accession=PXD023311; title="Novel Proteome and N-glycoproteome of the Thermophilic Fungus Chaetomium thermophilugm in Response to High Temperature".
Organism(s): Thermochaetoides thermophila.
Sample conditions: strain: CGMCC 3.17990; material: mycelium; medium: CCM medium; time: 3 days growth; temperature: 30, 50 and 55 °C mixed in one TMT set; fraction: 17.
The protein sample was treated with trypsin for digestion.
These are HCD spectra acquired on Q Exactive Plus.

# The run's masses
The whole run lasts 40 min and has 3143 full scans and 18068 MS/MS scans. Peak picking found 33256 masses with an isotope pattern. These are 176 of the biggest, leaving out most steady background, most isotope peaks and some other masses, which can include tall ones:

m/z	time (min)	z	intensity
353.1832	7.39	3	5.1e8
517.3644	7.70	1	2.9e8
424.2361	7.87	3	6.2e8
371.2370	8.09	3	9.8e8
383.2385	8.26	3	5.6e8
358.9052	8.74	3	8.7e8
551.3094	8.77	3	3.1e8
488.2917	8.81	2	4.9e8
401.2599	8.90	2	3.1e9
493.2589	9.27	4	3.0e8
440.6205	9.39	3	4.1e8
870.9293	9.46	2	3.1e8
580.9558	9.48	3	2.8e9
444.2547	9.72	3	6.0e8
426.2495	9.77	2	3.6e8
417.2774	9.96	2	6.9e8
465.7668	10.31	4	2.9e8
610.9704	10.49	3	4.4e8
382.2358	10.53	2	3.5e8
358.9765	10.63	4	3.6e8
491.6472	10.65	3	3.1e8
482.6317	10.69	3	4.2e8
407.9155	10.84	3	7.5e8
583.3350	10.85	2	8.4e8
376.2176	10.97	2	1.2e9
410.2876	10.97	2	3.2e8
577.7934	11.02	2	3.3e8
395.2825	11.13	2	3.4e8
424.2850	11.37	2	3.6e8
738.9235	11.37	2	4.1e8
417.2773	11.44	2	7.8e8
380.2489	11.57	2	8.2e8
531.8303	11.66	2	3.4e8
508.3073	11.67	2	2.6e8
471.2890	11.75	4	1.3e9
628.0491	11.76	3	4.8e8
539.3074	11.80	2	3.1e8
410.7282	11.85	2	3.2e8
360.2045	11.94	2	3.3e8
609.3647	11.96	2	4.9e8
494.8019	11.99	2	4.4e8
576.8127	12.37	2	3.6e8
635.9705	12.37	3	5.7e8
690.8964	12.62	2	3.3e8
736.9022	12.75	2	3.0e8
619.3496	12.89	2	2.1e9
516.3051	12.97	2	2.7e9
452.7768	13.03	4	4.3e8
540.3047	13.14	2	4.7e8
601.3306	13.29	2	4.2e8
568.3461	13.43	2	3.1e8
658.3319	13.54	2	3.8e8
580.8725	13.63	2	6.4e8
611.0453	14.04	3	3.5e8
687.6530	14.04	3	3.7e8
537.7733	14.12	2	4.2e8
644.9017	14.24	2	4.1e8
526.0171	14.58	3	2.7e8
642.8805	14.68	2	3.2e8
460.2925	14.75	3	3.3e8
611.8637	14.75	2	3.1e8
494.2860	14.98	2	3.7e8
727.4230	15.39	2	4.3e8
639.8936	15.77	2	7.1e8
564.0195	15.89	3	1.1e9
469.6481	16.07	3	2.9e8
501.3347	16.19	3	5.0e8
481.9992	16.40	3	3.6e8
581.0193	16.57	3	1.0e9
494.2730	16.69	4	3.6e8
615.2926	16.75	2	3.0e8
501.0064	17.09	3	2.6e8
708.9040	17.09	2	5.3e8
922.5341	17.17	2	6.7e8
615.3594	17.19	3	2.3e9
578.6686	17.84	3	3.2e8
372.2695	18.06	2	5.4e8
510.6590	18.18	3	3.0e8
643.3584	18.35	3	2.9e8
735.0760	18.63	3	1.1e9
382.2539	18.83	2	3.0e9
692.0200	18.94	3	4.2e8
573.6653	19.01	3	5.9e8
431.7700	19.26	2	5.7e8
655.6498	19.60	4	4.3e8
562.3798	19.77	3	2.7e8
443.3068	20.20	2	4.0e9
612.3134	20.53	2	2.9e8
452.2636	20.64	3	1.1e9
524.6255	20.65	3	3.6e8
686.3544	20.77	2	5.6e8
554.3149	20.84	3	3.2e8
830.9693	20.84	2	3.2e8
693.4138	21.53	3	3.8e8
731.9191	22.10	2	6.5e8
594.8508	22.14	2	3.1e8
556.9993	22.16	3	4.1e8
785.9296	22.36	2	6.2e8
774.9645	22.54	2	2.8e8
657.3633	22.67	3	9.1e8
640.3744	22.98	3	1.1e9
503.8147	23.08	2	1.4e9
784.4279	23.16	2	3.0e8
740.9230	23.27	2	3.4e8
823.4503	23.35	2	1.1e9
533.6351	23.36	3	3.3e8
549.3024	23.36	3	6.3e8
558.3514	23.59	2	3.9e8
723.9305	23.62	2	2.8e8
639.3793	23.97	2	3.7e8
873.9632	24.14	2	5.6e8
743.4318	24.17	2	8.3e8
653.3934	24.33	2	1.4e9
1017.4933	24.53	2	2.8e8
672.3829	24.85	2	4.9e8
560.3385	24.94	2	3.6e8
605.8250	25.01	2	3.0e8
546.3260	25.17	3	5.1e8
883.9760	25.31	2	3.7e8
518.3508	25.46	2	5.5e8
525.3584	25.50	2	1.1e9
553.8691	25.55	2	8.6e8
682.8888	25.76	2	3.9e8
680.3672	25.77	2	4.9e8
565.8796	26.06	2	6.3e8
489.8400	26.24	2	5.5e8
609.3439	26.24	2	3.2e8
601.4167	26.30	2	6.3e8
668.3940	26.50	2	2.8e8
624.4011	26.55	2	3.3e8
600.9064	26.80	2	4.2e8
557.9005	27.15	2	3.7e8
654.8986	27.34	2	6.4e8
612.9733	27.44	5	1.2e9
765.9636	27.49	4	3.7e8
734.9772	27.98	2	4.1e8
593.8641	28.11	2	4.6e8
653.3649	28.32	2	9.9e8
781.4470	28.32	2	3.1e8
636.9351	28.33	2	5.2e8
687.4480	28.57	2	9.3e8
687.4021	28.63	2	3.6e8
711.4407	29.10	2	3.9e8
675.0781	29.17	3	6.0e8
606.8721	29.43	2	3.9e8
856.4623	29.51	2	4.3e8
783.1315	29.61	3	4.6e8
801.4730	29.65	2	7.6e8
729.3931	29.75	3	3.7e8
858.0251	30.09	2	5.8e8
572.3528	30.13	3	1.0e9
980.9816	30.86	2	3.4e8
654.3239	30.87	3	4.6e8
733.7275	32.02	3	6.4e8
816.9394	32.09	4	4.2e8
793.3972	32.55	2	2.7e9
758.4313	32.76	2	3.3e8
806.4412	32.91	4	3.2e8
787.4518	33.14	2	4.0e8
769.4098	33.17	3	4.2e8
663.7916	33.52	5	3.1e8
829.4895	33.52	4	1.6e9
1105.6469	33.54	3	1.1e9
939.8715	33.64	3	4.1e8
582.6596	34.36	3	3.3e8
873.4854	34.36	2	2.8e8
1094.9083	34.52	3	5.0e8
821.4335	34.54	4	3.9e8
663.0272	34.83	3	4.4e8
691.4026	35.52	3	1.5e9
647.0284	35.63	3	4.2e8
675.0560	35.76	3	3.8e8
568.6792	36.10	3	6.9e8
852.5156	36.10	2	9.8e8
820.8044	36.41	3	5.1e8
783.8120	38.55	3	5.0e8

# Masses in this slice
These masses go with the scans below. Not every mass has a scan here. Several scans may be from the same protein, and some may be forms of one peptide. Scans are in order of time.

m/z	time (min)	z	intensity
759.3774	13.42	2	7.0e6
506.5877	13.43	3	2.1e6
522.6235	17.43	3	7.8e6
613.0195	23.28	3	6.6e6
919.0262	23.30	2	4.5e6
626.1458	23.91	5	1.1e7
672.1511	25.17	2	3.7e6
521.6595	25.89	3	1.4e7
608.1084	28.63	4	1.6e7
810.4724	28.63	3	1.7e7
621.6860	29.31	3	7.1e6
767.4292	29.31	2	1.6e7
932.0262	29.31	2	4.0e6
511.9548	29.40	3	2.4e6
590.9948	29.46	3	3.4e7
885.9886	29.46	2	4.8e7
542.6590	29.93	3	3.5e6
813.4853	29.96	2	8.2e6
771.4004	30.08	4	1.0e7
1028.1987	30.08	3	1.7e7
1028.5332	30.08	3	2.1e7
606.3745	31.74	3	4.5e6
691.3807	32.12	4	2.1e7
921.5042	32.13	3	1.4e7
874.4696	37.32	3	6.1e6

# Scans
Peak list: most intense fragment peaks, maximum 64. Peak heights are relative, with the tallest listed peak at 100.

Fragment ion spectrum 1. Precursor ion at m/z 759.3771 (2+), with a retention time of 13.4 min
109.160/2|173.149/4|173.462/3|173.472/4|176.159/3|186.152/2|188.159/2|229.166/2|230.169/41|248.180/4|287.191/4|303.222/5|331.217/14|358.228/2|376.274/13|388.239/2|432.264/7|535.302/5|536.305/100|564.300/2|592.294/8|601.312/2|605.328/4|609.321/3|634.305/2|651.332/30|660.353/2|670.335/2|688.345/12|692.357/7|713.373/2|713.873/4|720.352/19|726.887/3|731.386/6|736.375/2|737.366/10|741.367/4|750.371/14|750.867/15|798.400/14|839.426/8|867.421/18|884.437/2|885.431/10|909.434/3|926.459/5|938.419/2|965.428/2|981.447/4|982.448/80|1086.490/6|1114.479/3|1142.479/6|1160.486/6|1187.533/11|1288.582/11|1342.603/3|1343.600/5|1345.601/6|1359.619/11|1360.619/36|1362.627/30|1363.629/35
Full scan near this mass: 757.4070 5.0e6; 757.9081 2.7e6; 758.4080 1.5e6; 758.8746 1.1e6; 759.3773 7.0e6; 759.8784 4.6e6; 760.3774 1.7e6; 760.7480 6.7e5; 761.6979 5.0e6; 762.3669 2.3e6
Matched peaks: [(376.274, "y1"), (536.305, "y2"), (651.332, "y3"), (798.400, "y4"), (926.459, "y5"), (1086.490, "y6"), (1187.533, "y7"), (331.217, "b1"), (432.264, "b2"), (592.294, "b3"), (720.352, "b4"), (867.421, "b5"), (982.448, "b6"), (1142.479, "b7"), (634.305, "y3-NH3"), (909.434, "y5-NH3"), (965.428, "b6-NH3"), (303.222, "a1"), (564.300, "a3"), (692.357, "a4"), (839.426, "a5"), (1114.479, "a7"), (750.371, "prec-H2O²⁺"), (750.867, "prec-NH3²⁺"), (230.169, "whole tag")]
Rank 1: [+229.1629]-TTC[+57.0215]QFN[+0.9840]C[+57.0215]K[+229.1629] - firm
Source protein: Survival factor 1 (CTHT_0031420, G0S4L4, Chaetomium thermophilum)

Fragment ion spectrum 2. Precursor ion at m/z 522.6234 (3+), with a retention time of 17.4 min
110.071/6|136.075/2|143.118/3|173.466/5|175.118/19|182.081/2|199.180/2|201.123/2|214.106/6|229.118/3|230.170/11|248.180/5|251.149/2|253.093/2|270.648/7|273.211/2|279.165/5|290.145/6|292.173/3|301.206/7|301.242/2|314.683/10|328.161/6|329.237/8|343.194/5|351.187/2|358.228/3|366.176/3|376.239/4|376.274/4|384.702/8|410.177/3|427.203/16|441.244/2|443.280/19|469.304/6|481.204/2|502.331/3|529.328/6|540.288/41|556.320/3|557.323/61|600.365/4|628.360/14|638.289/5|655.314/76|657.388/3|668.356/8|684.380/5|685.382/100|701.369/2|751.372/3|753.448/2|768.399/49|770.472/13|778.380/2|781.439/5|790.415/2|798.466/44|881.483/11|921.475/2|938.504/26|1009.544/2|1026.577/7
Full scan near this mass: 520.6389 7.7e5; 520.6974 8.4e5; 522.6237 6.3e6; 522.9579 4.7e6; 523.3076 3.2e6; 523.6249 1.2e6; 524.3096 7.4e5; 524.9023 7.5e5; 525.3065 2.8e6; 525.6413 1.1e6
Matched peaks: [(175.118, "y1"), (290.145, "y2"), (427.203, "y3"), (214.106, "y3²⁺"), (540.288, "y4"), (270.648, "y4²⁺"), (655.314, "y5"), (328.161, "y5²⁺"), (768.399, "y6"), (384.702, "y6²⁺"), (881.483, "y7"), (441.244, "y7²⁺"), (938.504, "y8"), (1009.544, "y9"), (329.237, "b1"), (443.280, "b2"), (557.323, "b3"), (628.360, "b4"), (685.382, "b5"), (798.466, "b6"), (1026.577, "b8"), (410.177, "y3-NH3"), (638.289, "y5-NH3"), (751.372, "y6-NH3"), (921.475, "y8-NH3"), (668.356, "b5-NH3"), (781.439, "b6-NH3"), (301.242, "a1"), (529.328, "a3"), (600.365, "a4"), (657.388, "a5"), (770.472, "a6"), (201.123, "internal ID-CO"), (229.118, "internal ID"), (251.149, "internal LH"), (253.093, "internal HD"), (366.176, "internal DLH"), (481.204, "internal DLHD"), (110.071, "imm H"), (230.170, "whole tag")]
Rank 1: [+229.1629]-VNNAGLIDLHDR - firm
Source protein: DUF676 domain-containing protein (CTHT_0042740, G0SAL8, Chaetomium thermophilum)

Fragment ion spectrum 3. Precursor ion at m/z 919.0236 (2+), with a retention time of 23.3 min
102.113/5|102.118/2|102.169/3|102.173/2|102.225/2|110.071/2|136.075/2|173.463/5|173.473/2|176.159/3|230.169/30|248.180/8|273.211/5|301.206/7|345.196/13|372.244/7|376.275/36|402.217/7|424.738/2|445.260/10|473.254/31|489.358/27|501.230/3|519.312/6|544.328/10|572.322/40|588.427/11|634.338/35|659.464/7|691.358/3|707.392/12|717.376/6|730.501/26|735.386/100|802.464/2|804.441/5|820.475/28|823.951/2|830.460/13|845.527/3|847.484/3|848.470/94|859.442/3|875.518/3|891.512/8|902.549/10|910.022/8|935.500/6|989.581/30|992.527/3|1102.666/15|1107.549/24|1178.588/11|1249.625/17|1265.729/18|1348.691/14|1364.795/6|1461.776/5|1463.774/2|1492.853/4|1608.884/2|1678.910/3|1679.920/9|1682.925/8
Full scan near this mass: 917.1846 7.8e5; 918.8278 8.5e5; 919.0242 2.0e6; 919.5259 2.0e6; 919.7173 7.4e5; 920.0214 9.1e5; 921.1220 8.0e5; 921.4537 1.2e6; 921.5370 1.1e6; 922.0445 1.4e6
Matched peaks: [(376.275, "y1"), (489.358, "y2"), (588.427, "y3"), (659.464, "y4"), (730.501, "y5"), (845.527, "y6"), (902.549, "y7"), (989.581, "y8"), (1102.666, "y9"), (1265.729, "y10"), (1364.795, "y11"), (1492.853, "y13"), (345.196, "b1"), (402.217, "b2"), (473.254, "b3"), (572.322, "b4"), (735.386, "b5"), (848.470, "b6"), (935.500, "b7"), (992.527, "b8"), (1107.549, "b9"), (1178.588, "b10"), (1249.625, "b11"), (1348.691, "b12"), (1461.776, "b13"), (717.376, "b5-H2O"), (830.460, "b6-H2O"), (445.260, "a3"), (544.328, "a4"), (707.392, "a5"), (820.475, "a6"), (910.022, "prec-H2O²⁺"), (136.075, "imm Y"), (230.169, "whole tag")]
Rank 1: [+229.1629]-DGAVYISGDAAVIK[+229.1629] - firm
Source protein: Putative 2 iron, 2 sulfur cluster binding protein (CTHT_0047550, G0S9X8, Chaetomium thermophilum)

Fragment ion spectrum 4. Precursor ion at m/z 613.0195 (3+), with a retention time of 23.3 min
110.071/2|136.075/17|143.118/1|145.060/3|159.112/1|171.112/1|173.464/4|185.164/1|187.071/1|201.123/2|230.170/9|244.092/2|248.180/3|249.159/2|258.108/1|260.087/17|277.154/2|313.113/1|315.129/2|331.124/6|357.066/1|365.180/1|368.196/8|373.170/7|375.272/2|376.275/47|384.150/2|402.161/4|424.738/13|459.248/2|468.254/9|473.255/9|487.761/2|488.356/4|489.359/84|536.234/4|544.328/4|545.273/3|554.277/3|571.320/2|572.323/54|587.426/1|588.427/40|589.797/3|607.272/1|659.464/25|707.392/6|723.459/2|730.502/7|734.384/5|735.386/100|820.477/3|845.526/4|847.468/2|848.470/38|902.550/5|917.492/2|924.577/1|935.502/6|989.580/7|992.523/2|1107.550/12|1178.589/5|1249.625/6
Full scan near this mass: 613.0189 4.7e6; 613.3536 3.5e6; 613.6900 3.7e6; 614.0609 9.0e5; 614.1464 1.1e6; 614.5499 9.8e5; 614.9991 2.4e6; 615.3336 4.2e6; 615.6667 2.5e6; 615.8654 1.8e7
The same neutral mass as scan 3, at another charge and at about the same time. The peaks in common include scan 3's y1, y2, y3, y4, y5, y6, y7 and y8.
Matched peaks: [(376.275, "y1"), (489.359, "y2"), (588.427, "y3"), (659.464, "y4"), (730.502, "y5"), (845.526, "y6"), (902.550, "y7"), (989.580, "y8"), (473.255, "b3"), (572.323, "b4"), (735.386, "b5"), (848.470, "b6"), (935.502, "b7"), (992.523, "b8"), (1107.550, "b9"), (1178.589, "b10"), (1249.625, "b11"), (917.492, "b7-H2O"), (544.328, "a4"), (707.392, "a5"), (820.477, "a6"), (143.118, "internal AV-CO"), (145.060, "internal SG"), (171.112, "internal AV"), (187.071, "internal DA"), (201.123, "internal IS"), (244.092, "internal GDA"), (249.159, "internal YI-CO"), (258.108, "internal DAA"), (260.087, "internal SGD"), (277.154, "internal YI"), (315.129, "internal GDAA"), (331.124, "internal SGDA"), (373.170, "internal ISGD"), (136.075, "imm Y"), (230.170, "whole tag")]
Rank 1: [+229.1629]-DGAVYISGDAAVIK[+229.1629] - firm
Source protein: Putative 2 iron, 2 sulfur cluster binding protein (CTHT_0047550, G0S9X8, Chaetomium thermophilum)

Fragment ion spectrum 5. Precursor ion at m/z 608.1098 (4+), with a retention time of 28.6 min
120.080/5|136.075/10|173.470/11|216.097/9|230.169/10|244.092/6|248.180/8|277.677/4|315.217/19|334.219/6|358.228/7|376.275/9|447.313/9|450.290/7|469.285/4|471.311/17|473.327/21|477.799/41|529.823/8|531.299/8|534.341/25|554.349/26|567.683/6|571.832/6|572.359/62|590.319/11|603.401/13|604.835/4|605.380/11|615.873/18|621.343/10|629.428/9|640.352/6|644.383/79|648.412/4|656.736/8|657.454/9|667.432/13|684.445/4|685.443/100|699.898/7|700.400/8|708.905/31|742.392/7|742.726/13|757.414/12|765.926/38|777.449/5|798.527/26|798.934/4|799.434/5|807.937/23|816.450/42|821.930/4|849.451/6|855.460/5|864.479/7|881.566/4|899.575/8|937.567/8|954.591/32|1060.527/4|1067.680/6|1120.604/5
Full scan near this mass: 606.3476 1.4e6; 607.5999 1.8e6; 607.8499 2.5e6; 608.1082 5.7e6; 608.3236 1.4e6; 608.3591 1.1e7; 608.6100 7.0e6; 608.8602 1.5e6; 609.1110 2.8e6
Matched peaks: [(376.275, "y1"), (473.327, "y2"), (629.428, "y3"), (315.217, "y3²⁺"), (954.591, "y6"), (477.799, "y6²⁺"), (1067.680, "y7"), (534.341, "y7²⁺"), (615.873, "y8²⁺"), (644.383, "y9²⁺"), (708.905, "y10²⁺"), (765.926, "y11²⁺"), (816.450, "y12²⁺"), (358.228, "b2"), (471.311, "b3"), (572.359, "b4"), (685.443, "b5"), (798.527, "b6"), (899.575, "b7"), (937.567, "y6-NH3"), (469.285, "y6-NH3²⁺"), (699.898, "y10-H2O²⁺"), (757.414, "y11-NH3²⁺"), (807.937, "y12-NH3²⁺"), (864.479, "y13-NH3²⁺"), (554.349, "b4-H2O"), (667.432, "b5-H2O"), (881.566, "b7-H2O"), (216.097, "internal TN"), (244.092, "internal NE"), (136.075, "imm Y"), (230.169, "whole tag"), (700.400, "y10-H2O²⁺ 13C")]
Rank 1: [+229.1629]-GAITLITNEGYLPIDRPK[+229.1629] - firm
Source protein: Putative 2 iron, 2 sulfur cluster binding protein (CTHT_0047550, G0S9X8, Chaetomium thermophilum)

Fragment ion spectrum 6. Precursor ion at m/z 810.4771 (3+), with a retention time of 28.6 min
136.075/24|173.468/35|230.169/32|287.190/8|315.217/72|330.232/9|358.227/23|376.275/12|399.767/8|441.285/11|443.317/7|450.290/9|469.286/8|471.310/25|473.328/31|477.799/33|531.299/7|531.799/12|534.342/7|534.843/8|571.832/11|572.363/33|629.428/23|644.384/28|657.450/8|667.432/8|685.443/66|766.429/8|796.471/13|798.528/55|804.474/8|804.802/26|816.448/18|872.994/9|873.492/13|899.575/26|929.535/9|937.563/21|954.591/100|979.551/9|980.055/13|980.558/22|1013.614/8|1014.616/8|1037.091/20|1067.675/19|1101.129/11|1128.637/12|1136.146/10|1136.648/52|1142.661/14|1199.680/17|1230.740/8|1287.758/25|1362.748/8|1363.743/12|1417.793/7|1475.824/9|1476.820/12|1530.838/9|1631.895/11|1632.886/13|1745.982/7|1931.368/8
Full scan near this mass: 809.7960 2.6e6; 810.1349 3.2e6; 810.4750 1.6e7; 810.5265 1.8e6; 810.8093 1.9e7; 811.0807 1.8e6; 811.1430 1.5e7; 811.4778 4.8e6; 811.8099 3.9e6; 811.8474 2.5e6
The same neutral mass as scan 5, at another charge and at about the same time. The peaks in common include scan 5's y3, y3²⁺, y6, y6²⁺, y7, y7²⁺, y9²⁺ and y12²⁺.
Matched peaks: [(376.275, "y1"), (473.328, "y2"), (629.428, "y3"), (315.217, "y3²⁺"), (954.591, "y6"), (477.799, "y6²⁺"), (1067.675, "y7"), (534.342, "y7²⁺"), (1230.740, "y8"), (1287.758, "y9"), (644.384, "y9²⁺"), (1530.838, "y11"), (1631.895, "y12"), (816.448, "y12²⁺"), (872.994, "y13²⁺"), (929.535, "y14²⁺"), (980.055, "y15²⁺"), (287.190, "b1"), (358.227, "b2"), (471.310, "b3"), (572.363, "b4"), (685.443, "b5"), (798.528, "b6"), (899.575, "b7"), (1013.614, "b8"), (1142.661, "b9"), (1199.680, "b10"), (1362.748, "b11"), (1475.824, "b12"), (937.563, "y6-NH3"), (469.286, "y6-NH3²⁺"), (667.432, "b5-H2O"), (330.232, "a2"), (443.317, "a3"), (657.450, "a5"), (804.474, "prec-H2O³⁺"), (804.802, "prec-NH3³⁺"), (136.075, "imm Y"), (230.169, "whole tag"), (534.843, "y7²⁺ 13C"), (873.492, "y13²⁺ 13C"), (980.558, "y15²⁺ 13C"), (1014.616, "b8 13C"), (1363.743, "b11 13C"), (1476.820, "b12 13C"), (1632.886, "y12 13C")]
Rank 1: [+229.1629]-GAITLITNEGYLPIDRPK[+229.1629] - firm
Source protein: Putative 2 iron, 2 sulfur cluster binding protein (CTHT_0047550, G0S9X8, Chaetomium thermophilum)

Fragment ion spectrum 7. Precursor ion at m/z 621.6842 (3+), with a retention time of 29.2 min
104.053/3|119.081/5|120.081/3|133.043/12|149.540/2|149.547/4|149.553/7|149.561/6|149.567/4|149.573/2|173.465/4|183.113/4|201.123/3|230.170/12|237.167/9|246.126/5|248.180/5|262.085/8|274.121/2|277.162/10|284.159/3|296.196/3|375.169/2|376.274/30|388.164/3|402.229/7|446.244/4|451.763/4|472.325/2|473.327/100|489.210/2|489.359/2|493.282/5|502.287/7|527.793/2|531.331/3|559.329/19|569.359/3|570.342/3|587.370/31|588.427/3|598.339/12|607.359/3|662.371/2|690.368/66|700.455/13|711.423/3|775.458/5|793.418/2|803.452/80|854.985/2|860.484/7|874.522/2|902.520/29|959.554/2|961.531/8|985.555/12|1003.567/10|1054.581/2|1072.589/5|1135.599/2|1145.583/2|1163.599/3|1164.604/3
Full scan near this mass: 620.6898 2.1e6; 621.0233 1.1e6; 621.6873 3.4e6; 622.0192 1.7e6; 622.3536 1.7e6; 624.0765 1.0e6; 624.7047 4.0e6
Matched peaks: [(376.274, "y1"), (473.327, "y2"), (237.167, "y2²⁺"), (587.370, "y3"), (700.455, "y4"), (860.484, "y5"), (961.531, "y6"), (502.287, "y11³⁺"), (446.244, "b2"), (559.329, "b3"), (690.368, "b4"), (803.452, "b5"), (902.520, "b6"), (1003.567, "b7"), (1163.599, "b8"), (569.359, "y3-H2O"), (570.342, "y3-NH3"), (985.555, "b7-H2O"), (1145.583, "b8-H2O"), (531.331, "a3"), (662.371, "a4"), (775.458, "a5"), (874.522, "a6"), (1135.599, "a8"), (183.113, "internal SL-H2O"), (201.123, "internal SL"), (246.126, "internal C[+57.0215]L-CO"), (262.085, "internal TC[+57.0215]"), (274.121, "internal C[+57.0215]L"), (375.169, "internal TC[+57.0215]L"), (388.164, "internal C[+57.0215]LN"), (489.210, "internal TC[+57.0215]LN"), (104.053, "imm M"), (133.043, "imm C(cam)"), (230.170, "whole tag"), (1164.604, "b8 13C")]
Rank 1: [+229.1629]-ESLMLVTC[+57.0215]LNPK[+229.1629] - firm
Source protein: fumarate hydratase (CTHT_0012530, G0S168, Chaetomium thermophilum)

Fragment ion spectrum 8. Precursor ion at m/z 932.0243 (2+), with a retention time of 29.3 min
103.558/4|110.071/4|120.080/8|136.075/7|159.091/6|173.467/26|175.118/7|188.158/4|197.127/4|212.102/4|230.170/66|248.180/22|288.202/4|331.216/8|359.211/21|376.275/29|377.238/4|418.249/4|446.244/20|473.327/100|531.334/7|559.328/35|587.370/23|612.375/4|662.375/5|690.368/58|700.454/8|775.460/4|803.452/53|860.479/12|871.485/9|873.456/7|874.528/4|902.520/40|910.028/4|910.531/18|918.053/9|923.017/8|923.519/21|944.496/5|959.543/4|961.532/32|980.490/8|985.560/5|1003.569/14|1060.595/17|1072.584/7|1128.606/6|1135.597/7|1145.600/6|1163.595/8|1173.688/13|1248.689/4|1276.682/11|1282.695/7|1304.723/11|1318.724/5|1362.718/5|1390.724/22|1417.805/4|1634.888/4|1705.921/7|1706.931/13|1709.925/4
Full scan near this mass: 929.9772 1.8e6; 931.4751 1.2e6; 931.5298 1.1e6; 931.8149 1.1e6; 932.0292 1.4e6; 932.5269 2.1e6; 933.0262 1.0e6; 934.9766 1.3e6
Same neutral mass as scan 7, at another charge and at about the same time. The peaks in common include scan 7's b7, b8, y1, y2, y3, y4, y5 and y6.
Matched peaks: [(376.275, "y1"), (473.327, "y2"), (587.370, "y3"), (700.454, "y4"), (860.479, "y5"), (961.532, "y6"), (1060.595, "y7"), (1173.688, "y8"), (1304.723, "y9"), (1417.805, "y10"), (359.211, "b1"), (446.244, "b2"), (559.328, "b3"), (690.368, "b4"), (803.452, "b5"), (902.520, "b6"), (1003.569, "b7"), (1163.595, "b8"), (1276.682, "b9"), (1390.724, "b10"), (985.560, "b7-H2O"), (331.216, "a1"), (418.249, "a2"), (531.334, "a3"), (662.375, "a4"), (775.460, "a5"), (874.528, "a6"), (1135.597, "a8"), (1248.689, "a9"), (923.017, "prec-H2O²⁺"), (923.519, "prec-NH3²⁺"), (212.102, "internal NP"), (230.170, "whole tag")]
Rank 1: [+229.1629]-ESLMLVTC[+57.0215]LNPK[+229.1629] - firm
Source protein: fumarate hydratase (CTHT_0012530, G0S168, Chaetomium thermophilum)

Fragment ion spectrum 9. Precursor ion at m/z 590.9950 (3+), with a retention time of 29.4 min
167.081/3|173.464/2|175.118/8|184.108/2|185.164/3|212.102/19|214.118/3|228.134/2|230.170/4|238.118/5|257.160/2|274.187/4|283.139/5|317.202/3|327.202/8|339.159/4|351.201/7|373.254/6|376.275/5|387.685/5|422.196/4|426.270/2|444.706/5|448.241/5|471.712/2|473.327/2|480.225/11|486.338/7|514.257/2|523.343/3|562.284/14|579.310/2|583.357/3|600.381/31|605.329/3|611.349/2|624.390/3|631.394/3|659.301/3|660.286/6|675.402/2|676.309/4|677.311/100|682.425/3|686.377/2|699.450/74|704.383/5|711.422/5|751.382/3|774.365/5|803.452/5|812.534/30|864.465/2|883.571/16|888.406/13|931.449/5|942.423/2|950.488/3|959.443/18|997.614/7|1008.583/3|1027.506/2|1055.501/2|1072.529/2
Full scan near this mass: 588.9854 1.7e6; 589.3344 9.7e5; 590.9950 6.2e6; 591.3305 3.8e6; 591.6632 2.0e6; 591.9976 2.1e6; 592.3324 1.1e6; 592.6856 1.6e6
Matched peaks: [(175.118, "y1"), (274.187, "y2"), (373.254, "y3"), (486.338, "y4"), (600.381, "y5"), (699.450, "y6"), (812.534, "y7"), (883.571, "y8"), (997.614, "y9"), (317.202, "b1"), (448.241, "b2"), (562.284, "b3"), (677.311, "b4"), (774.365, "b5"), (888.406, "b6"), (959.443, "b7"), (1072.529, "b8"), (257.160, "y2-NH3"), (583.357, "y5-NH3"), (682.425, "y6-NH3"), (659.301, "b4-H2O"), (660.286, "b4-NH3"), (942.423, "b7-NH3"), (1055.501, "b8-NH3"), (931.449, "a7"), (184.108, "internal PN-CO"), (212.102, "internal PN"), (214.118, "internal VN"), (228.134, "internal NL"), (283.139, "internal PNA"), (327.202, "internal IVN"), (426.270, "internal VNLV"), (230.170, "whole tag")]
Rank 1: [+229.1629]-SMNDPNAIVNLVVR - firm
Source protein: Survival factor 1 (CTHT_0031420, G0S4L4, Chaetomium thermophilum)

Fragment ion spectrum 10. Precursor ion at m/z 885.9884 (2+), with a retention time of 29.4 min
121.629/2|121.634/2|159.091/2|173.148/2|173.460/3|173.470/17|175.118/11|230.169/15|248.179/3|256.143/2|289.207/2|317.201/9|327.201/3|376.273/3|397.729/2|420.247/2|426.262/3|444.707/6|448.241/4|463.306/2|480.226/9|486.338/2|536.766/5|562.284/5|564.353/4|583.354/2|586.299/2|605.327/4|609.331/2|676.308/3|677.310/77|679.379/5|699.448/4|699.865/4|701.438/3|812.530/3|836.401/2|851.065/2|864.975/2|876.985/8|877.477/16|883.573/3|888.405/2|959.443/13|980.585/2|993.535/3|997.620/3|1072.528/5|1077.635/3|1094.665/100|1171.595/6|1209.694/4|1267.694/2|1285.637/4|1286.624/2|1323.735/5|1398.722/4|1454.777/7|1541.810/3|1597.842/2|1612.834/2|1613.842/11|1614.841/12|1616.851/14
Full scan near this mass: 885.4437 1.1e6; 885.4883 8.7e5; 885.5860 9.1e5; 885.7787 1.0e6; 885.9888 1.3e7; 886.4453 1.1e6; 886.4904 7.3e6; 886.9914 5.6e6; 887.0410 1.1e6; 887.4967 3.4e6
Same neutral mass as scan 9, in a different charge state and at about the same time. Shared peaks include scan 9's b7, b8, y1, y4, y6, y7, y8 and y9.
Matched peaks: [(175.118, "y1"), (486.338, "y4"), (699.448, "y6"), (812.530, "y7"), (883.573, "y8"), (997.620, "y9"), (1094.665, "y10"), (1209.694, "y11"), (1323.735, "y12"), (1454.777, "y13"), (317.201, "b1"), (448.241, "b2"), (562.284, "b3"), (677.310, "b4"), (888.405, "b6"), (959.443, "b7"), (1072.528, "b8"), (1171.595, "b9"), (1285.637, "b10"), (1398.722, "b11"), (583.354, "y5-NH3"), (980.585, "y9-NH3"), (1077.635, "y10-NH3"), (289.207, "a1"), (420.247, "a2"), (876.985, "prec-H2O²⁺"), (877.477, "prec-NH3²⁺"), (327.201, "internal IVN"), (609.331, "internal PNAIVN"), (230.169, "whole tag")]
Rank 1: [+229.1629]-SMNDPNAIVNLVVR - firm
Source protein: Survival factor 1 (CTHT_0031420, G0S4L4, Chaetomium thermophilum)

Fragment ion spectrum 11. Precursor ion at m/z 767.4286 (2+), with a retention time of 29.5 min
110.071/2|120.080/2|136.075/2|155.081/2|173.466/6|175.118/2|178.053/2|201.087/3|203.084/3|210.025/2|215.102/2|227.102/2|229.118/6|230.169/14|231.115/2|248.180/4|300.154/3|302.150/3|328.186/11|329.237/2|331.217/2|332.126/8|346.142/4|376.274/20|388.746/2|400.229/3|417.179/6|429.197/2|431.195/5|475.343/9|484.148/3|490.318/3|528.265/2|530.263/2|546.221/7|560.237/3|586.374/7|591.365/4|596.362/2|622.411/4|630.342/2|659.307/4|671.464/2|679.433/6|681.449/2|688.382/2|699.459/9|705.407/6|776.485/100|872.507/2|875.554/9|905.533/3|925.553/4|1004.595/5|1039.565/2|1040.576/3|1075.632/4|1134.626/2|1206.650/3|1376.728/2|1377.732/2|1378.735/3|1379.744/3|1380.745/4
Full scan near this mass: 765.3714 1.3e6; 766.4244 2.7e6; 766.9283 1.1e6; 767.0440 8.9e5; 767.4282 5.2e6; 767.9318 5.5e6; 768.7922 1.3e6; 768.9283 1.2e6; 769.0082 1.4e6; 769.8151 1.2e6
Matched peaks: [(376.274, "y1"), (475.343, "y2"), (622.411, "y3"), (679.433, "y4"), (776.485, "y5"), (875.554, "y6"), (1004.595, "y7"), (1075.632, "y8"), (229.118, "b2"), (328.186, "b3"), (530.263, "b5"), (659.307, "b6"), (155.081, "internal PG"), (201.087, "internal AE"), (203.084, "internal MA"), (215.102, "internal DV"), (231.115, "internal VM"), (300.154, "internal AEV"), (302.150, "internal PGF"), (332.126, "internal MAE"), (346.142, "internal DVM"), (417.179, "internal DVMA"), (431.195, "internal VMAE"), (120.080, "imm F"), (230.169, "whole tag")]
Rank 1: IDVMAEVPGFVK[+229.1629] - firm
Source protein: Survival factor 1 (CTHT_0031420, G0S4L4, Chaetomium thermophilum)

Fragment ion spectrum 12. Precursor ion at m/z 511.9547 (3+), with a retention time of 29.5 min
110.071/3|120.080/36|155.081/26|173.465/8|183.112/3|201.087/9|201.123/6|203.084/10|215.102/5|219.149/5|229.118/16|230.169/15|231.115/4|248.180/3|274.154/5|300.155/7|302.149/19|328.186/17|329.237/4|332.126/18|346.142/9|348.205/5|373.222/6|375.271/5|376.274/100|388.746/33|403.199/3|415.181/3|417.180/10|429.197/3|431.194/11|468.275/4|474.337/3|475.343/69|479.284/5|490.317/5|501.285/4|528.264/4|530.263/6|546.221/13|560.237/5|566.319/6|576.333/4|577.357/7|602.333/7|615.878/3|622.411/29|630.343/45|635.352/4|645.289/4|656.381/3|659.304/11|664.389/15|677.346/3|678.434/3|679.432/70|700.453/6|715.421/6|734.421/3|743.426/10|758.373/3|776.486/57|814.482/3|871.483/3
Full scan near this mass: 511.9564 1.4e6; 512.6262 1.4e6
Same neutral mass as scan 11, in a different charge state and at about the same time. Recurring here: that scan's b3, b5, b6, y1, y2, y3, y4 and y5.
Matched peaks: [(376.274, "y1"), (475.343, "y2"), (622.411, "y3"), (679.432, "y4"), (776.486, "y5"), (388.746, "y5²⁺"), (229.118, "b2"), (328.186, "b3"), (530.263, "b5"), (659.304, "b6"), (758.373, "b7"), (201.123, "a2"), (155.081, "internal PG"), (201.087, "internal AE"), (203.084, "internal MA"), (215.102, "internal DV"), (231.115, "internal VM"), (300.155, "internal AEV"), (302.149, "internal PGF"), (332.126, "internal MAE"), (346.142, "internal DVM"), (417.180, "internal DVMA"), (431.194, "internal VMAE"), (120.080, "imm F"), (230.169, "whole tag")]
Rank 1: IDVMAEVPGFVK[+229.1629] - firm
Source protein: Survival factor 1 (CTHT_0031420, G0S4L4, Chaetomium thermophilum)

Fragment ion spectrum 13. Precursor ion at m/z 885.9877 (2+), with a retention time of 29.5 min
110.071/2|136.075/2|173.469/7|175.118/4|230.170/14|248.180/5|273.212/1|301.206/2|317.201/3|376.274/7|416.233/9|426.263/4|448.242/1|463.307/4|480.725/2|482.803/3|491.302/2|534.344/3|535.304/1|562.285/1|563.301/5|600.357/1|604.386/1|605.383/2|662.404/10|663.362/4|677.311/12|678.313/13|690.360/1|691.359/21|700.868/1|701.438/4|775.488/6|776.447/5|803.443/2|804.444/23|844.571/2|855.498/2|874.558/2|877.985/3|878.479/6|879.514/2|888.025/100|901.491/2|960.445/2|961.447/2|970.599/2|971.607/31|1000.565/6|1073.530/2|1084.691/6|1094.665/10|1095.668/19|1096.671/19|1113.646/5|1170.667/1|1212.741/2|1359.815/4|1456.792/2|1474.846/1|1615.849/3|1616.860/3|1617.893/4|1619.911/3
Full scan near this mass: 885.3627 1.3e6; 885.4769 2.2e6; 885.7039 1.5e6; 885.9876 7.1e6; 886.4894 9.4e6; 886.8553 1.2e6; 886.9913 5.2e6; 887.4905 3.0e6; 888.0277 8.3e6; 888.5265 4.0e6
The same precursor as scan 10 and at about the same time. Shared peaks include that scan's b1, b2, b3, b4, y1 and y10.
Matched peaks: [(175.118, "y1"), (1094.665, "y10"), (317.201, "b1"), (448.242, "b2"), (562.285, "b3"), (677.311, "b4"), (230.170, "whole tag")]
Rank 1: [+229.1629]-SMNDPNAIVNLVVR - good
Source protein: Survival factor 1 (CTHT_0031420, G0S4L4, Chaetomium thermophilum)

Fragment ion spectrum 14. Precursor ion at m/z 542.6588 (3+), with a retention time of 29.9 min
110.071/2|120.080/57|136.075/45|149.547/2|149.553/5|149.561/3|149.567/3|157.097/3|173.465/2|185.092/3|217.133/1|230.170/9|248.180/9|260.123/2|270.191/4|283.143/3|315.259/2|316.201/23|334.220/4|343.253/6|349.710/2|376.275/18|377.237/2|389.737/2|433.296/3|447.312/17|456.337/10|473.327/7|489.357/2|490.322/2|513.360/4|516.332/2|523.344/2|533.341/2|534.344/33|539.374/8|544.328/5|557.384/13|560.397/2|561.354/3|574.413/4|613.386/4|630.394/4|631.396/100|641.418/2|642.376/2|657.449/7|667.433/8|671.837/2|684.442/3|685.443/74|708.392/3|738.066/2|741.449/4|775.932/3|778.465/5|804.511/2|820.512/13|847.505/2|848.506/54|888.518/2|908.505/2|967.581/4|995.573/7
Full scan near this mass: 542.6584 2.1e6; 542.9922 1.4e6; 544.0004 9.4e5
Matched peaks: [(376.275, "y1"), (447.312, "y2"), (534.344, "y3"), (631.396, "y4"), (316.201, "y4²⁺"), (778.465, "y5"), (389.737, "y5²⁺"), (343.253, "b1"), (456.337, "b2"), (557.384, "b3"), (685.443, "b4"), (848.506, "b5"), (995.573, "b6"), (516.332, "y3-H2O"), (613.386, "y4-H2O"), (539.374, "b3-H2O"), (667.433, "b4-H2O"), (315.259, "a1"), (657.449, "a4"), (820.512, "a5"), (967.581, "a6"), (157.097, "internal PS-CO"), (185.092, "internal PS"), (120.080, "imm F"), (136.075, "imm Y"), (230.170, "whole tag")]
Rank 1: [+229.1629]-LLTQYFPSAK[+229.1629] - firm
Source protein: Methyltransferase domain-containing protein (CTHT_0046870, G0S9R5, Chaetomium thermophilum)

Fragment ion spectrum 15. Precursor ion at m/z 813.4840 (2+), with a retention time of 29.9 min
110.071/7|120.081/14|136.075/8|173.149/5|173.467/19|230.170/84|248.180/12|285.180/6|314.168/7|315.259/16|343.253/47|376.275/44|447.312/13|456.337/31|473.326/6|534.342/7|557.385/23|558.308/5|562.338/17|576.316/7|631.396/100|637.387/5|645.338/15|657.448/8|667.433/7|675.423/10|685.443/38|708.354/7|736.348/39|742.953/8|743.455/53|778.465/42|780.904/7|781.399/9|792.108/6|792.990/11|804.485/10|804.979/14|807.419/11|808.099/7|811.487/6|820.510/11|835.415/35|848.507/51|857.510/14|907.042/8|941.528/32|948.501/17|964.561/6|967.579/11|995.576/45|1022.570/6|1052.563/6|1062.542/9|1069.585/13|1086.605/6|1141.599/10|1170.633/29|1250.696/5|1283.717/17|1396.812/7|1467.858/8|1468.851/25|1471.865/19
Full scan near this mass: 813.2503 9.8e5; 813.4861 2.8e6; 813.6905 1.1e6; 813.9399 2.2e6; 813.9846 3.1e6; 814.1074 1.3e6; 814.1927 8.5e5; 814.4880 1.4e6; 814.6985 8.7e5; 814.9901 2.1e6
Same neutral mass as scan 14, at another charge and at about the same time. Shared peaks include scan 14's b4, b5, b6, y1, y2, y3, y4 and y5.
Matched peaks: [(376.275, "y1"), (447.312, "y2"), (534.342, "y3"), (631.396, "y4"), (778.465, "y5"), (941.528, "y6"), (1069.585, "y7"), (1170.633, "y8"), (1283.717, "y9"), (343.253, "b1"), (456.337, "b2"), (557.385, "b3"), (685.443, "b4"), (848.507, "b5"), (995.576, "b6"), (1250.696, "b9"), (1052.563, "y7-NH3"), (667.433, "b4-H2O"), (315.259, "a1"), (657.448, "a4"), (820.510, "a5"), (967.579, "a6"), (804.485, "prec-H2O²⁺"), (804.979, "prec-NH3²⁺"), (120.081, "imm F"), (136.075, "imm Y"), (230.170, "whole tag")]
Rank 1: [+229.1629]-LLTQYFPSAK[+229.1629] - firm
Source protein: Methyltransferase domain-containing protein (CTHT_0046870, G0S9R5, Chaetomium thermophilum)
Another precursor seems to contribute: [+229.1629]-ASSTC[+57.0215]VLNFDDVEVPK[+229.1629]ENLLGEK[+229.1629] (4+, m/z 813.69): y3 562.338, b4 576.316, y4 675.423, b5 736.348, b6 835.415, b7 948.501, b8 1062.542

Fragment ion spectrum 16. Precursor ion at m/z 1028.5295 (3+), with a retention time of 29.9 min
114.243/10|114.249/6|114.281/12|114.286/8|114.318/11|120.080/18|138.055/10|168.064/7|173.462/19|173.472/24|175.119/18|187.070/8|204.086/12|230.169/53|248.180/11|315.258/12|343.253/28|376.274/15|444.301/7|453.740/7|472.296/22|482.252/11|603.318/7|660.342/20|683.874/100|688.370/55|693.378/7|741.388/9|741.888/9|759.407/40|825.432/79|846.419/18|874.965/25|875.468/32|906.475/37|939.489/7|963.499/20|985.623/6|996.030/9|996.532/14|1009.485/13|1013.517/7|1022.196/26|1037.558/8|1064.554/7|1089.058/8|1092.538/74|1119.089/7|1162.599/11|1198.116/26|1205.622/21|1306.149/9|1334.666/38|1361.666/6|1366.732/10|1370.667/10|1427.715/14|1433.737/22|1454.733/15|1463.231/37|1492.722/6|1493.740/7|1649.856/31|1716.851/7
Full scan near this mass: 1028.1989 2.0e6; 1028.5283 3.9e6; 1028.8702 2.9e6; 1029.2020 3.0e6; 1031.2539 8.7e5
Matched peaks: [(175.119, "y1"), (603.318, "y5"), (660.342, "y6"), (846.419, "y7"), (1009.485, "y8"), (1366.732, "y9"), (683.874, "y9²⁺"), (741.388, "y10²⁺"), (1649.856, "y12"), (825.432, "y12²⁺"), (874.965, "y13²⁺"), (939.489, "y14²⁺"), (996.030, "y15²⁺"), (1089.058, "y17²⁺"), (1162.599, "y18²⁺"), (1198.116, "y19²⁺"), (1306.149, "y21²⁺"), (1370.667, "y22²⁺"), (343.253, "b1"), (472.296, "b2"), (688.370, "b4"), (759.407, "b5"), (906.475, "b6"), (963.499, "b7"), (1092.538, "b8"), (1205.622, "b9"), (1334.666, "b10"), (1433.737, "b11"), (1716.851, "b14"), (1037.558, "b15²⁺"), (1119.089, "b16²⁺"), (1454.733, "b22²⁺"), (1361.666, "y22-H2O²⁺"), (315.258, "a1"), (444.301, "a2"), (1022.196, "prec-H2O³⁺"), (187.070, "internal DA"), (120.080, "imm F"), (230.169, "whole tag"), (741.888, "y10²⁺ 13C"), (875.468, "y13²⁺ 13C"), (996.532, "y15²⁺ 13C")]
Rank 1: [+229.1629]-IETDAFGEIEVPADK[+229.1629]YWGAQTQR isolated at M+1 - firm
Source protein: fumarate hydratase (CTHT_0012530, G0S168, Chaetomium thermophilum)

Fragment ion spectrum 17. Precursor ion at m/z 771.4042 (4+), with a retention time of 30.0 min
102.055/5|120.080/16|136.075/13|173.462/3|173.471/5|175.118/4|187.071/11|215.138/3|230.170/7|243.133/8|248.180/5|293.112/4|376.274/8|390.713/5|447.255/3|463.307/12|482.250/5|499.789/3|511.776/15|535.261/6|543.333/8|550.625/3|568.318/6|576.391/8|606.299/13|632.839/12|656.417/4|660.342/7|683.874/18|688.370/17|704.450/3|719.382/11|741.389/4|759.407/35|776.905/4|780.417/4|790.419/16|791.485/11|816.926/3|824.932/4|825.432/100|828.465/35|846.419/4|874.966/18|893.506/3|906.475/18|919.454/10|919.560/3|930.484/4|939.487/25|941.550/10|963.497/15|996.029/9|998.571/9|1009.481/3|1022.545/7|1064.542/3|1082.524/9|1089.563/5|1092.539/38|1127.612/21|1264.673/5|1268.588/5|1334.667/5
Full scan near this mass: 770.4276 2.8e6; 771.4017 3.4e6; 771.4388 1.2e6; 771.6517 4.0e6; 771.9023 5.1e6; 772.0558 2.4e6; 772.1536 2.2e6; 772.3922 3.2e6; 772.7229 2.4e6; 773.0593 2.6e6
Matched peaks: [(175.118, "y1"), (660.342, "y6"), (846.419, "y7"), (1009.481, "y8"), (683.874, "y9²⁺"), (741.389, "y10²⁺"), (776.905, "y11²⁺"), (825.432, "y12²⁺"), (550.625, "y12³⁺"), (874.966, "y13²⁺"), (939.487, "y14²⁺"), (996.029, "y15²⁺"), (688.370, "b4"), (759.407, "b5"), (906.475, "b6"), (963.497, "b7"), (1092.539, "b8"), (1334.667, "b10"), (816.926, "y12-NH3²⁺"), (930.484, "y14-H2O²⁺"), (1064.542, "a8"), (187.071, "internal DA"), (215.138, "internal EI-CO"), (243.133, "internal EI"), (102.055, "imm E"), (120.080, "imm F"), (136.075, "imm Y"), (230.170, "whole tag")]
Rank 1: [+229.1629]-IETDAFGEIEVPADK[+229.1629]YWGAQTQR - firm
Source protein: fumarate hydratase (CTHT_0012530, G0S168, Chaetomium thermophilum)

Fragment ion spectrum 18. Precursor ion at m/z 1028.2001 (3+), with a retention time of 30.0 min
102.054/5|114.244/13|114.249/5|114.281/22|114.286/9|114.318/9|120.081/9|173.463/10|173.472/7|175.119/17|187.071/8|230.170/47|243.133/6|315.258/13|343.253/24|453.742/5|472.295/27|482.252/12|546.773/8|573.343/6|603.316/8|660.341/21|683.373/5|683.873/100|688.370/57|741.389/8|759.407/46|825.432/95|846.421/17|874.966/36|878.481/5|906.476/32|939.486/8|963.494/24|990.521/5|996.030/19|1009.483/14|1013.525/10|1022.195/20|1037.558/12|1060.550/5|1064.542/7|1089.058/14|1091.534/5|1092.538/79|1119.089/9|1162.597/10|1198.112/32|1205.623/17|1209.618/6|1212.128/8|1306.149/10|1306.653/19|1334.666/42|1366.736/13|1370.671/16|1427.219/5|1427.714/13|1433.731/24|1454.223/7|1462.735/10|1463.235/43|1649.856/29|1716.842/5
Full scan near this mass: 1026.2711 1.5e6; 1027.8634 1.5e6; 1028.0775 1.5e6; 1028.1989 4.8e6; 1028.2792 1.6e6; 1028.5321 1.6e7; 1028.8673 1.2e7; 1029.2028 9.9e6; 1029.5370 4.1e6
Same neutral mass as scan 17, in a different charge state and at about the same time. Recurring here: scan 17's y7, y8, y9²⁺, y10²⁺, y12²⁺, y13²⁺, y14²⁺ and y15²⁺.
Matched peaks: [(175.119, "y1"), (603.316, "y5"), (660.341, "y6"), (846.421, "y7"), (1009.483, "y8"), (1366.736, "y9"), (683.873, "y9²⁺"), (741.389, "y10²⁺"), (1649.856, "y12"), (825.432, "y12²⁺"), (874.966, "y13²⁺"), (939.486, "y14²⁺"), (996.030, "y15²⁺"), (1060.550, "y16²⁺"), (1089.058, "y17²⁺"), (1162.597, "y18²⁺"), (1198.112, "y19²⁺"), (1306.149, "y21²⁺"), (1370.671, "y22²⁺"), (343.253, "b1"), (472.295, "b2"), (573.343, "b3"), (688.370, "b4"), (759.407, "b5"), (906.476, "b6"), (963.494, "b7"), (1092.538, "b8"), (1205.623, "b9"), (1334.666, "b10"), (1433.731, "b11"), (1716.842, "b14"), (1037.558, "b15²⁺"), (1119.089, "b16²⁺"), (1212.128, "b17²⁺"), (315.258, "a1"), (878.481, "a6"), (1064.542, "a8"), (1022.195, "prec-H2O³⁺"), (187.071, "internal DA"), (243.133, "internal EI"), (990.521, "internal PADK[+229.1629]YW"), (102.054, "imm E"), (120.081, "imm F"), (230.170, "whole tag"), (1306.653, "y21²⁺ 13C")]
Rank 1: [+229.1629]-IETDAFGEIEVPADK[+229.1629]YWGAQTQR - firm
Source protein: fumarate hydratase (CTHT_0012530, G0S168, Chaetomium thermophilum)

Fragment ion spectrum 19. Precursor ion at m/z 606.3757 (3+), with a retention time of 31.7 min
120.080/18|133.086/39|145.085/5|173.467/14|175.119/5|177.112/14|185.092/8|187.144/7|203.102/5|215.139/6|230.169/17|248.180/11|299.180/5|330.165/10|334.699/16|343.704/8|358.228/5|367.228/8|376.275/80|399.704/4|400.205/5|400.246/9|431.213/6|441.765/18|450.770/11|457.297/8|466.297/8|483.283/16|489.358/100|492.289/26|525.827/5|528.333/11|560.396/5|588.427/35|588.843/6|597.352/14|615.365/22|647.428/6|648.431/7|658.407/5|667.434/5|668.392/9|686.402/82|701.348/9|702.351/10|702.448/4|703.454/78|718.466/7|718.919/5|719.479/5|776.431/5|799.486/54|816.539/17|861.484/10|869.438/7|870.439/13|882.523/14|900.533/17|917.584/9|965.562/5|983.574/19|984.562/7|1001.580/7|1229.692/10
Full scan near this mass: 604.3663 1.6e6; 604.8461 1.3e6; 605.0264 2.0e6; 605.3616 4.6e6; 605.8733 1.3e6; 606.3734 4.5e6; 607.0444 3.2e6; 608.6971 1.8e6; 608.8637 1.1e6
Matched peaks: [(376.275, "y1"), (489.358, "y2"), (588.427, "y3"), (703.454, "y4"), (816.539, "y5"), (917.584, "y6"), (358.228, "b1"), (457.297, "b2"), (528.333, "b3"), (615.365, "b4"), (686.402, "b5"), (799.486, "b6"), (900.533, "b7"), (1001.580, "b8"), (1229.692, "b10"), (597.352, "b4-H2O"), (668.392, "b5-H2O"), (882.523, "b7-H2O"), (983.574, "b8-H2O"), (984.562, "b8-NH3"), (658.407, "a5"), (185.092, "internal TT-H2O"), (187.144, "internal LT-CO"), (203.102, "internal TT"), (215.139, "internal LT"), (330.165, "internal TLD"), (431.213, "internal TTLD"), (230.169, "whole tag")]
Rank 1: [+229.1629]-QVASALTTLDVLK[+229.1629] - firm
Source protein: Ribosomal RNA-processing protein 1 (CTHT_0031510, G0S4M2, Chaetomium thermophilum)

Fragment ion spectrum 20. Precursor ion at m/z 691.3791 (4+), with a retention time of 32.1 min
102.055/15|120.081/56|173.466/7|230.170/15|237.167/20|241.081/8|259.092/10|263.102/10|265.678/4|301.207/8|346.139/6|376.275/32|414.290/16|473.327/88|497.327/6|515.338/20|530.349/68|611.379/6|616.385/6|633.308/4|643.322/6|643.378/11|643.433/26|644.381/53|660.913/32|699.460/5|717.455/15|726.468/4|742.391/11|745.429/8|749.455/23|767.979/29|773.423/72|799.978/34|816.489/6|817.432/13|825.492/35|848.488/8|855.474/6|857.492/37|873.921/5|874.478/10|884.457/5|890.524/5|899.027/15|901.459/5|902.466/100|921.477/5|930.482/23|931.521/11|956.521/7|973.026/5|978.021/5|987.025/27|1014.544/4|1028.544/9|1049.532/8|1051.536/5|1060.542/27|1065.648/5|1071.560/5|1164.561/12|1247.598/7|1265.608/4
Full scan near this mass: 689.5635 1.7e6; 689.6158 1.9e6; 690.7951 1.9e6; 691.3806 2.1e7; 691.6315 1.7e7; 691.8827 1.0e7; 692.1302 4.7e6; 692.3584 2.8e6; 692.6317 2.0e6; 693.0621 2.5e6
Matched peaks: [(376.275, "y1"), (473.327, "y2"), (237.167, "y2²⁺"), (530.349, "y3"), (265.678, "y3²⁺"), (643.433, "y4"), (643.378, "y9²⁺"), (749.455, "y11²⁺"), (799.978, "y12²⁺"), (857.492, "y13²⁺"), (301.207, "b1"), (414.290, "b2"), (515.338, "b3"), (644.381, "b4"), (773.423, "b5"), (902.466, "b6"), (1049.532, "b7"), (1164.561, "b8"), (1265.608, "b9"), (817.432, "b12²⁺"), (930.482, "b14²⁺"), (987.025, "b15²⁺"), (1060.542, "b16²⁺"), (726.468, "y5-CH4SO"), (1065.648, "y8-CH4SO"), (611.379, "y9-CH4SO²⁺"), (717.455, "y11-CH4SO²⁺"), (767.979, "y12-CH4SO²⁺"), (825.492, "y13-CH4SO²⁺"), (848.488, "y13-H2O²⁺"), (497.327, "b3-H2O"), (884.457, "b6-H2O"), (1247.598, "b9-H2O"), (921.477, "b14-H2O²⁺"), (978.021, "b15-H2O²⁺"), (1051.536, "b16-H2O²⁺"), (616.385, "a4"), (745.429, "a5"), (241.081, "internal EE-H2O"), (259.092, "internal EE"), (263.102, "internal FD"), (102.055, "imm E"), (120.081, "imm F"), (230.170, "whole tag")]
Rank 1: [+229.1629]-ALTEEEFDTLVRPELM[+15.9949]IGPK[+229.1629] - firm
Source protein: fumarate hydratase (CTHT_0012530, G0S168, Chaetomium thermophilum)

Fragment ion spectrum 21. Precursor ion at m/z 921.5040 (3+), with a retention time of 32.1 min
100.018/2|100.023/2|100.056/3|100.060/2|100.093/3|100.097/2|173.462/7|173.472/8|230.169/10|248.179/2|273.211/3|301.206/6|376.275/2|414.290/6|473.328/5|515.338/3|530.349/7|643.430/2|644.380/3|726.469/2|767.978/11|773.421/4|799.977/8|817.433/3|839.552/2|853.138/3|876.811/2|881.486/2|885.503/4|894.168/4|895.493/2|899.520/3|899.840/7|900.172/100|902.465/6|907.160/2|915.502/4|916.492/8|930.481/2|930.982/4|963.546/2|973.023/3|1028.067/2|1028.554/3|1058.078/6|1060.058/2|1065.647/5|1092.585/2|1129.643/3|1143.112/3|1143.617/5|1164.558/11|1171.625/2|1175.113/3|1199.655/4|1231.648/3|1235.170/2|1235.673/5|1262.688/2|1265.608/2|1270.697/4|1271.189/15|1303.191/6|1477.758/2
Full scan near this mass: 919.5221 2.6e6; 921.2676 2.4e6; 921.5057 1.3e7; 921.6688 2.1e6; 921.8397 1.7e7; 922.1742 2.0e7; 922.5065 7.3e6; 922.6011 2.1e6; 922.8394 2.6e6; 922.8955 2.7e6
Same neutral mass as scan 20, in a different charge state and at about the same time. The peaks in common include scan 20's b9, b12²⁺, b14²⁺, y1, y2, y3, y4 and y12²⁺.
Matched peaks: [(376.275, "y1"), (473.328, "y2"), (530.349, "y3"), (643.430, "y4"), (1129.643, "y8"), (799.977, "y12²⁺"), (1060.058, "y16²⁺"), (1175.113, "y18²⁺"), (1231.648, "y19²⁺"), (301.206, "b1"), (414.290, "b2"), (515.338, "b3"), (644.380, "b4"), (773.421, "b5"), (902.465, "b6"), (1164.558, "b8"), (1265.608, "b9"), (1477.758, "b11"), (817.433, "b12²⁺"), (930.481, "b14²⁺"), (726.469, "y5-CH4SO"), (839.552, "y6-CH4SO"), (1065.647, "y8-CH4SO"), (767.978, "y12-CH4SO²⁺"), (1028.067, "y16-CH4SO²⁺"), (1143.112, "y18-CH4SO²⁺"), (1199.655, "y19-CH4SO²⁺"), (273.211, "a1"), (900.172, "prec-CH4SO³⁺"), (915.502, "prec-H2O³⁺"), (230.169, "whole tag"), (1143.617, "y18-CH4SO²⁺ 13C")]
Rank 1: [+229.1629]-ALTEEEFDTLVRPELM[+15.9949]IGPK[+229.1629] - firm
Source protein: fumarate hydratase (CTHT_0012530, G0S168, Chaetomium thermophilum)

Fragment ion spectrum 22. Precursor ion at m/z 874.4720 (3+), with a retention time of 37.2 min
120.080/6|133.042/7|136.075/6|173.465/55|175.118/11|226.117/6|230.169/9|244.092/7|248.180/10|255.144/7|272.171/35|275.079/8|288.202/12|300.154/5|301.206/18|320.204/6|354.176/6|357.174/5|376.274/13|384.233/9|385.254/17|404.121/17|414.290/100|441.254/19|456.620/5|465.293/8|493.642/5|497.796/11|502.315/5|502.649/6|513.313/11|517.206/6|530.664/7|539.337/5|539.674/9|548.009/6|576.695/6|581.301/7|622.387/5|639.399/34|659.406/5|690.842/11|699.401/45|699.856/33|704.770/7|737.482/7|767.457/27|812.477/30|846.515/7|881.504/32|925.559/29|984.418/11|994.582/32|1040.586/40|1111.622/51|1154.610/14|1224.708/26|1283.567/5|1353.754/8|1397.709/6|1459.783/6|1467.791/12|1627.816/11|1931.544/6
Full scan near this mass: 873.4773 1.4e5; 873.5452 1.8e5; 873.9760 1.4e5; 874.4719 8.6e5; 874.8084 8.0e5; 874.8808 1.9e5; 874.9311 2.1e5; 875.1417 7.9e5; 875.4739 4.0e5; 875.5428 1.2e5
Matched peaks: [(175.118, "y1"), (272.171, "y2"), (385.254, "y3"), (513.313, "y4"), (699.401, "y5"), (812.477, "y6"), (925.559, "y7"), (1040.586, "y8"), (1111.622, "y9"), (1224.708, "y10"), (1353.754, "y11"), (1467.791, "y12"), (1627.816, "y13"), (301.206, "b1"), (414.290, "b2"), (639.399, "b4"), (767.457, "b5"), (881.504, "b6"), (994.582, "b7"), (1154.610, "b8"), (1397.709, "b10"), (255.144, "y2-NH3"), (226.117, "internal PQ"), (244.092, "internal NE"), (275.079, "internal C[+57.0215]N"), (300.154, "internal LAD"), (354.176, "internal PQQ"), (357.174, "internal NEL"), (404.121, "internal C[+57.0215]NE"), (517.206, "internal LC[+57.0215]NE"), (581.301, "internal PQQNL"), (133.042, "imm C(cam)"), (230.169, "whole tag")]
Rank 1: [+229.1629]-AIPQQNLC[+57.0215]NELADLIWQLPR - firm
Source protein: Ribosomal RNA-processing protein 1 (CTHT_0031510, G0S4M2, Chaetomium thermophilum)

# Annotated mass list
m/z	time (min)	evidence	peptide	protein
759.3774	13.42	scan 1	[+229.1629]-TTC[+57.0215]QFN[+0.9840]C[+57.0215]K[+229.1629]	Survival factor 1 (G0S4L4)
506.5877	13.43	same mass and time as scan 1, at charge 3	[+229.1629]-TTC[+57.0215]QFN[+0.9840]C[+57.0215]K[+229.1629]	Survival factor 1 (G0S4L4)
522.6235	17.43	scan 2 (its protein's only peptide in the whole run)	[+229.1629]-VNNAGLIDLHDR	DUF676 domain-containing protein (G0SAL8) (rests on one peptide)
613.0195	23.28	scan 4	[+229.1629]-DGAVYISGDAAVIK[+229.1629]	Putative 2 iron, 2 sulfur cluster binding protein (G0S9X8)
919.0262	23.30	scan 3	[+229.1629]-DGAVYISGDAAVIK[+229.1629]	Putative 2 iron, 2 sulfur cluster binding protein (G0S9X8)
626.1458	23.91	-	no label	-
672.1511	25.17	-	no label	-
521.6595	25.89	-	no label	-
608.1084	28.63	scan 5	[+229.1629]-GAITLITNEGYLPIDRPK[+229.1629]	Putative 2 iron, 2 sulfur cluster binding protein (G0S9X8)
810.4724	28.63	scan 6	[+229.1629]-GAITLITNEGYLPIDRPK[+229.1629]	Putative 2 iron, 2 sulfur cluster binding protein (G0S9X8)
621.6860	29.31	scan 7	[+229.1629]-ESLMLVTC[+57.0215]LNPK[+229.1629]	fumarate hydratase (G0S168)
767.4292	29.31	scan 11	IDVMAEVPGFVK[+229.1629]	Survival factor 1 (G0S4L4)
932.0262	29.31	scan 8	[+229.1629]-ESLMLVTC[+57.0215]LNPK[+229.1629]	fumarate hydratase (G0S168)
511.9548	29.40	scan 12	IDVMAEVPGFVK[+229.1629]	Survival factor 1 (G0S4L4)
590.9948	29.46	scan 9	[+229.1629]-SMNDPNAIVNLVVR	Survival factor 1 (G0S4L4)
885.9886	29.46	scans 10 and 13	[+229.1629]-SMNDPNAIVNLVVR	Survival factor 1 (G0S4L4)
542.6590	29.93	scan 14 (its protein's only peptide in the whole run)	[+229.1629]-LLTQYFPSAK[+229.1629]	Methyltransferase domain-containing protein (G0S9R5) (rests on one peptide)
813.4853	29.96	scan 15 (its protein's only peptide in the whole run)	[+229.1629]-LLTQYFPSAK[+229.1629]	Methyltransferase domain-containing protein (G0S9R5) (rests on one peptide)
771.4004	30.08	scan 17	[+229.1629]-IETDAFGEIEVPADK[+229.1629]YWGAQTQR	fumarate hydratase (G0S168)
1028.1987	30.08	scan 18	[+229.1629]-IETDAFGEIEVPADK[+229.1629]YWGAQTQR	fumarate hydratase (G0S168)
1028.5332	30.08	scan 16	[+229.1629]-IETDAFGEIEVPADK[+229.1629]YWGAQTQR isolated at M+1	fumarate hydratase (G0S168)
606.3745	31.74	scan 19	[+229.1629]-QVASALTTLDVLK[+229.1629]	Ribosomal RNA-processing protein 1 (G0S4M2)
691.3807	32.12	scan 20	[+229.1629]-ALTEEEFDTLVRPELM[+15.9949]IGPK[+229.1629]	fumarate hydratase (G0S168)
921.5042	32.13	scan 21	[+229.1629]-ALTEEEFDTLVRPELM[+15.9949]IGPK[+229.1629]	fumarate hydratase (G0S168)
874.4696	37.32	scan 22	[+229.1629]-AIPQQNLC[+57.0215]NELADLIWQLPR	Ribosomal RNA-processing protein 1 (G0S4M2)

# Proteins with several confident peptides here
- Scans 1, 9, 10, 11, 12 and 13: 3 peptides of Survival factor 1 (CTHT_0031420, G0S4L4, Chaetomium thermophilum). These scans cover residues 84-91, 140-153 and 321-332 of its 381 residues.
- Scans 3, 4, 5 and 6: 2 peptides of Putative 2 iron, 2 sulfur cluster binding protein (CTHT_0047550, G0S9X8, Chaetomium thermophilum). These scans cover residues 100-113 and 154-171 of its 542 residues.
- Scans 7, 8, 16, 17, 18, 20 and 21: 3 peptides of fumarate hydratase (CTHT_0012530, G0S168, Chaetomium thermophilum). These scans cover residues 80-102, 481-492 and 521-540 of its 544 residues.
- Scans 19 and 22: 2 peptides of Ribosomal RNA-processing protein 1 (CTHT_0031510, G0S4M2, Chaetomium thermophilum). These scans cover residues 37-49 and 64-83 of its 282 residues.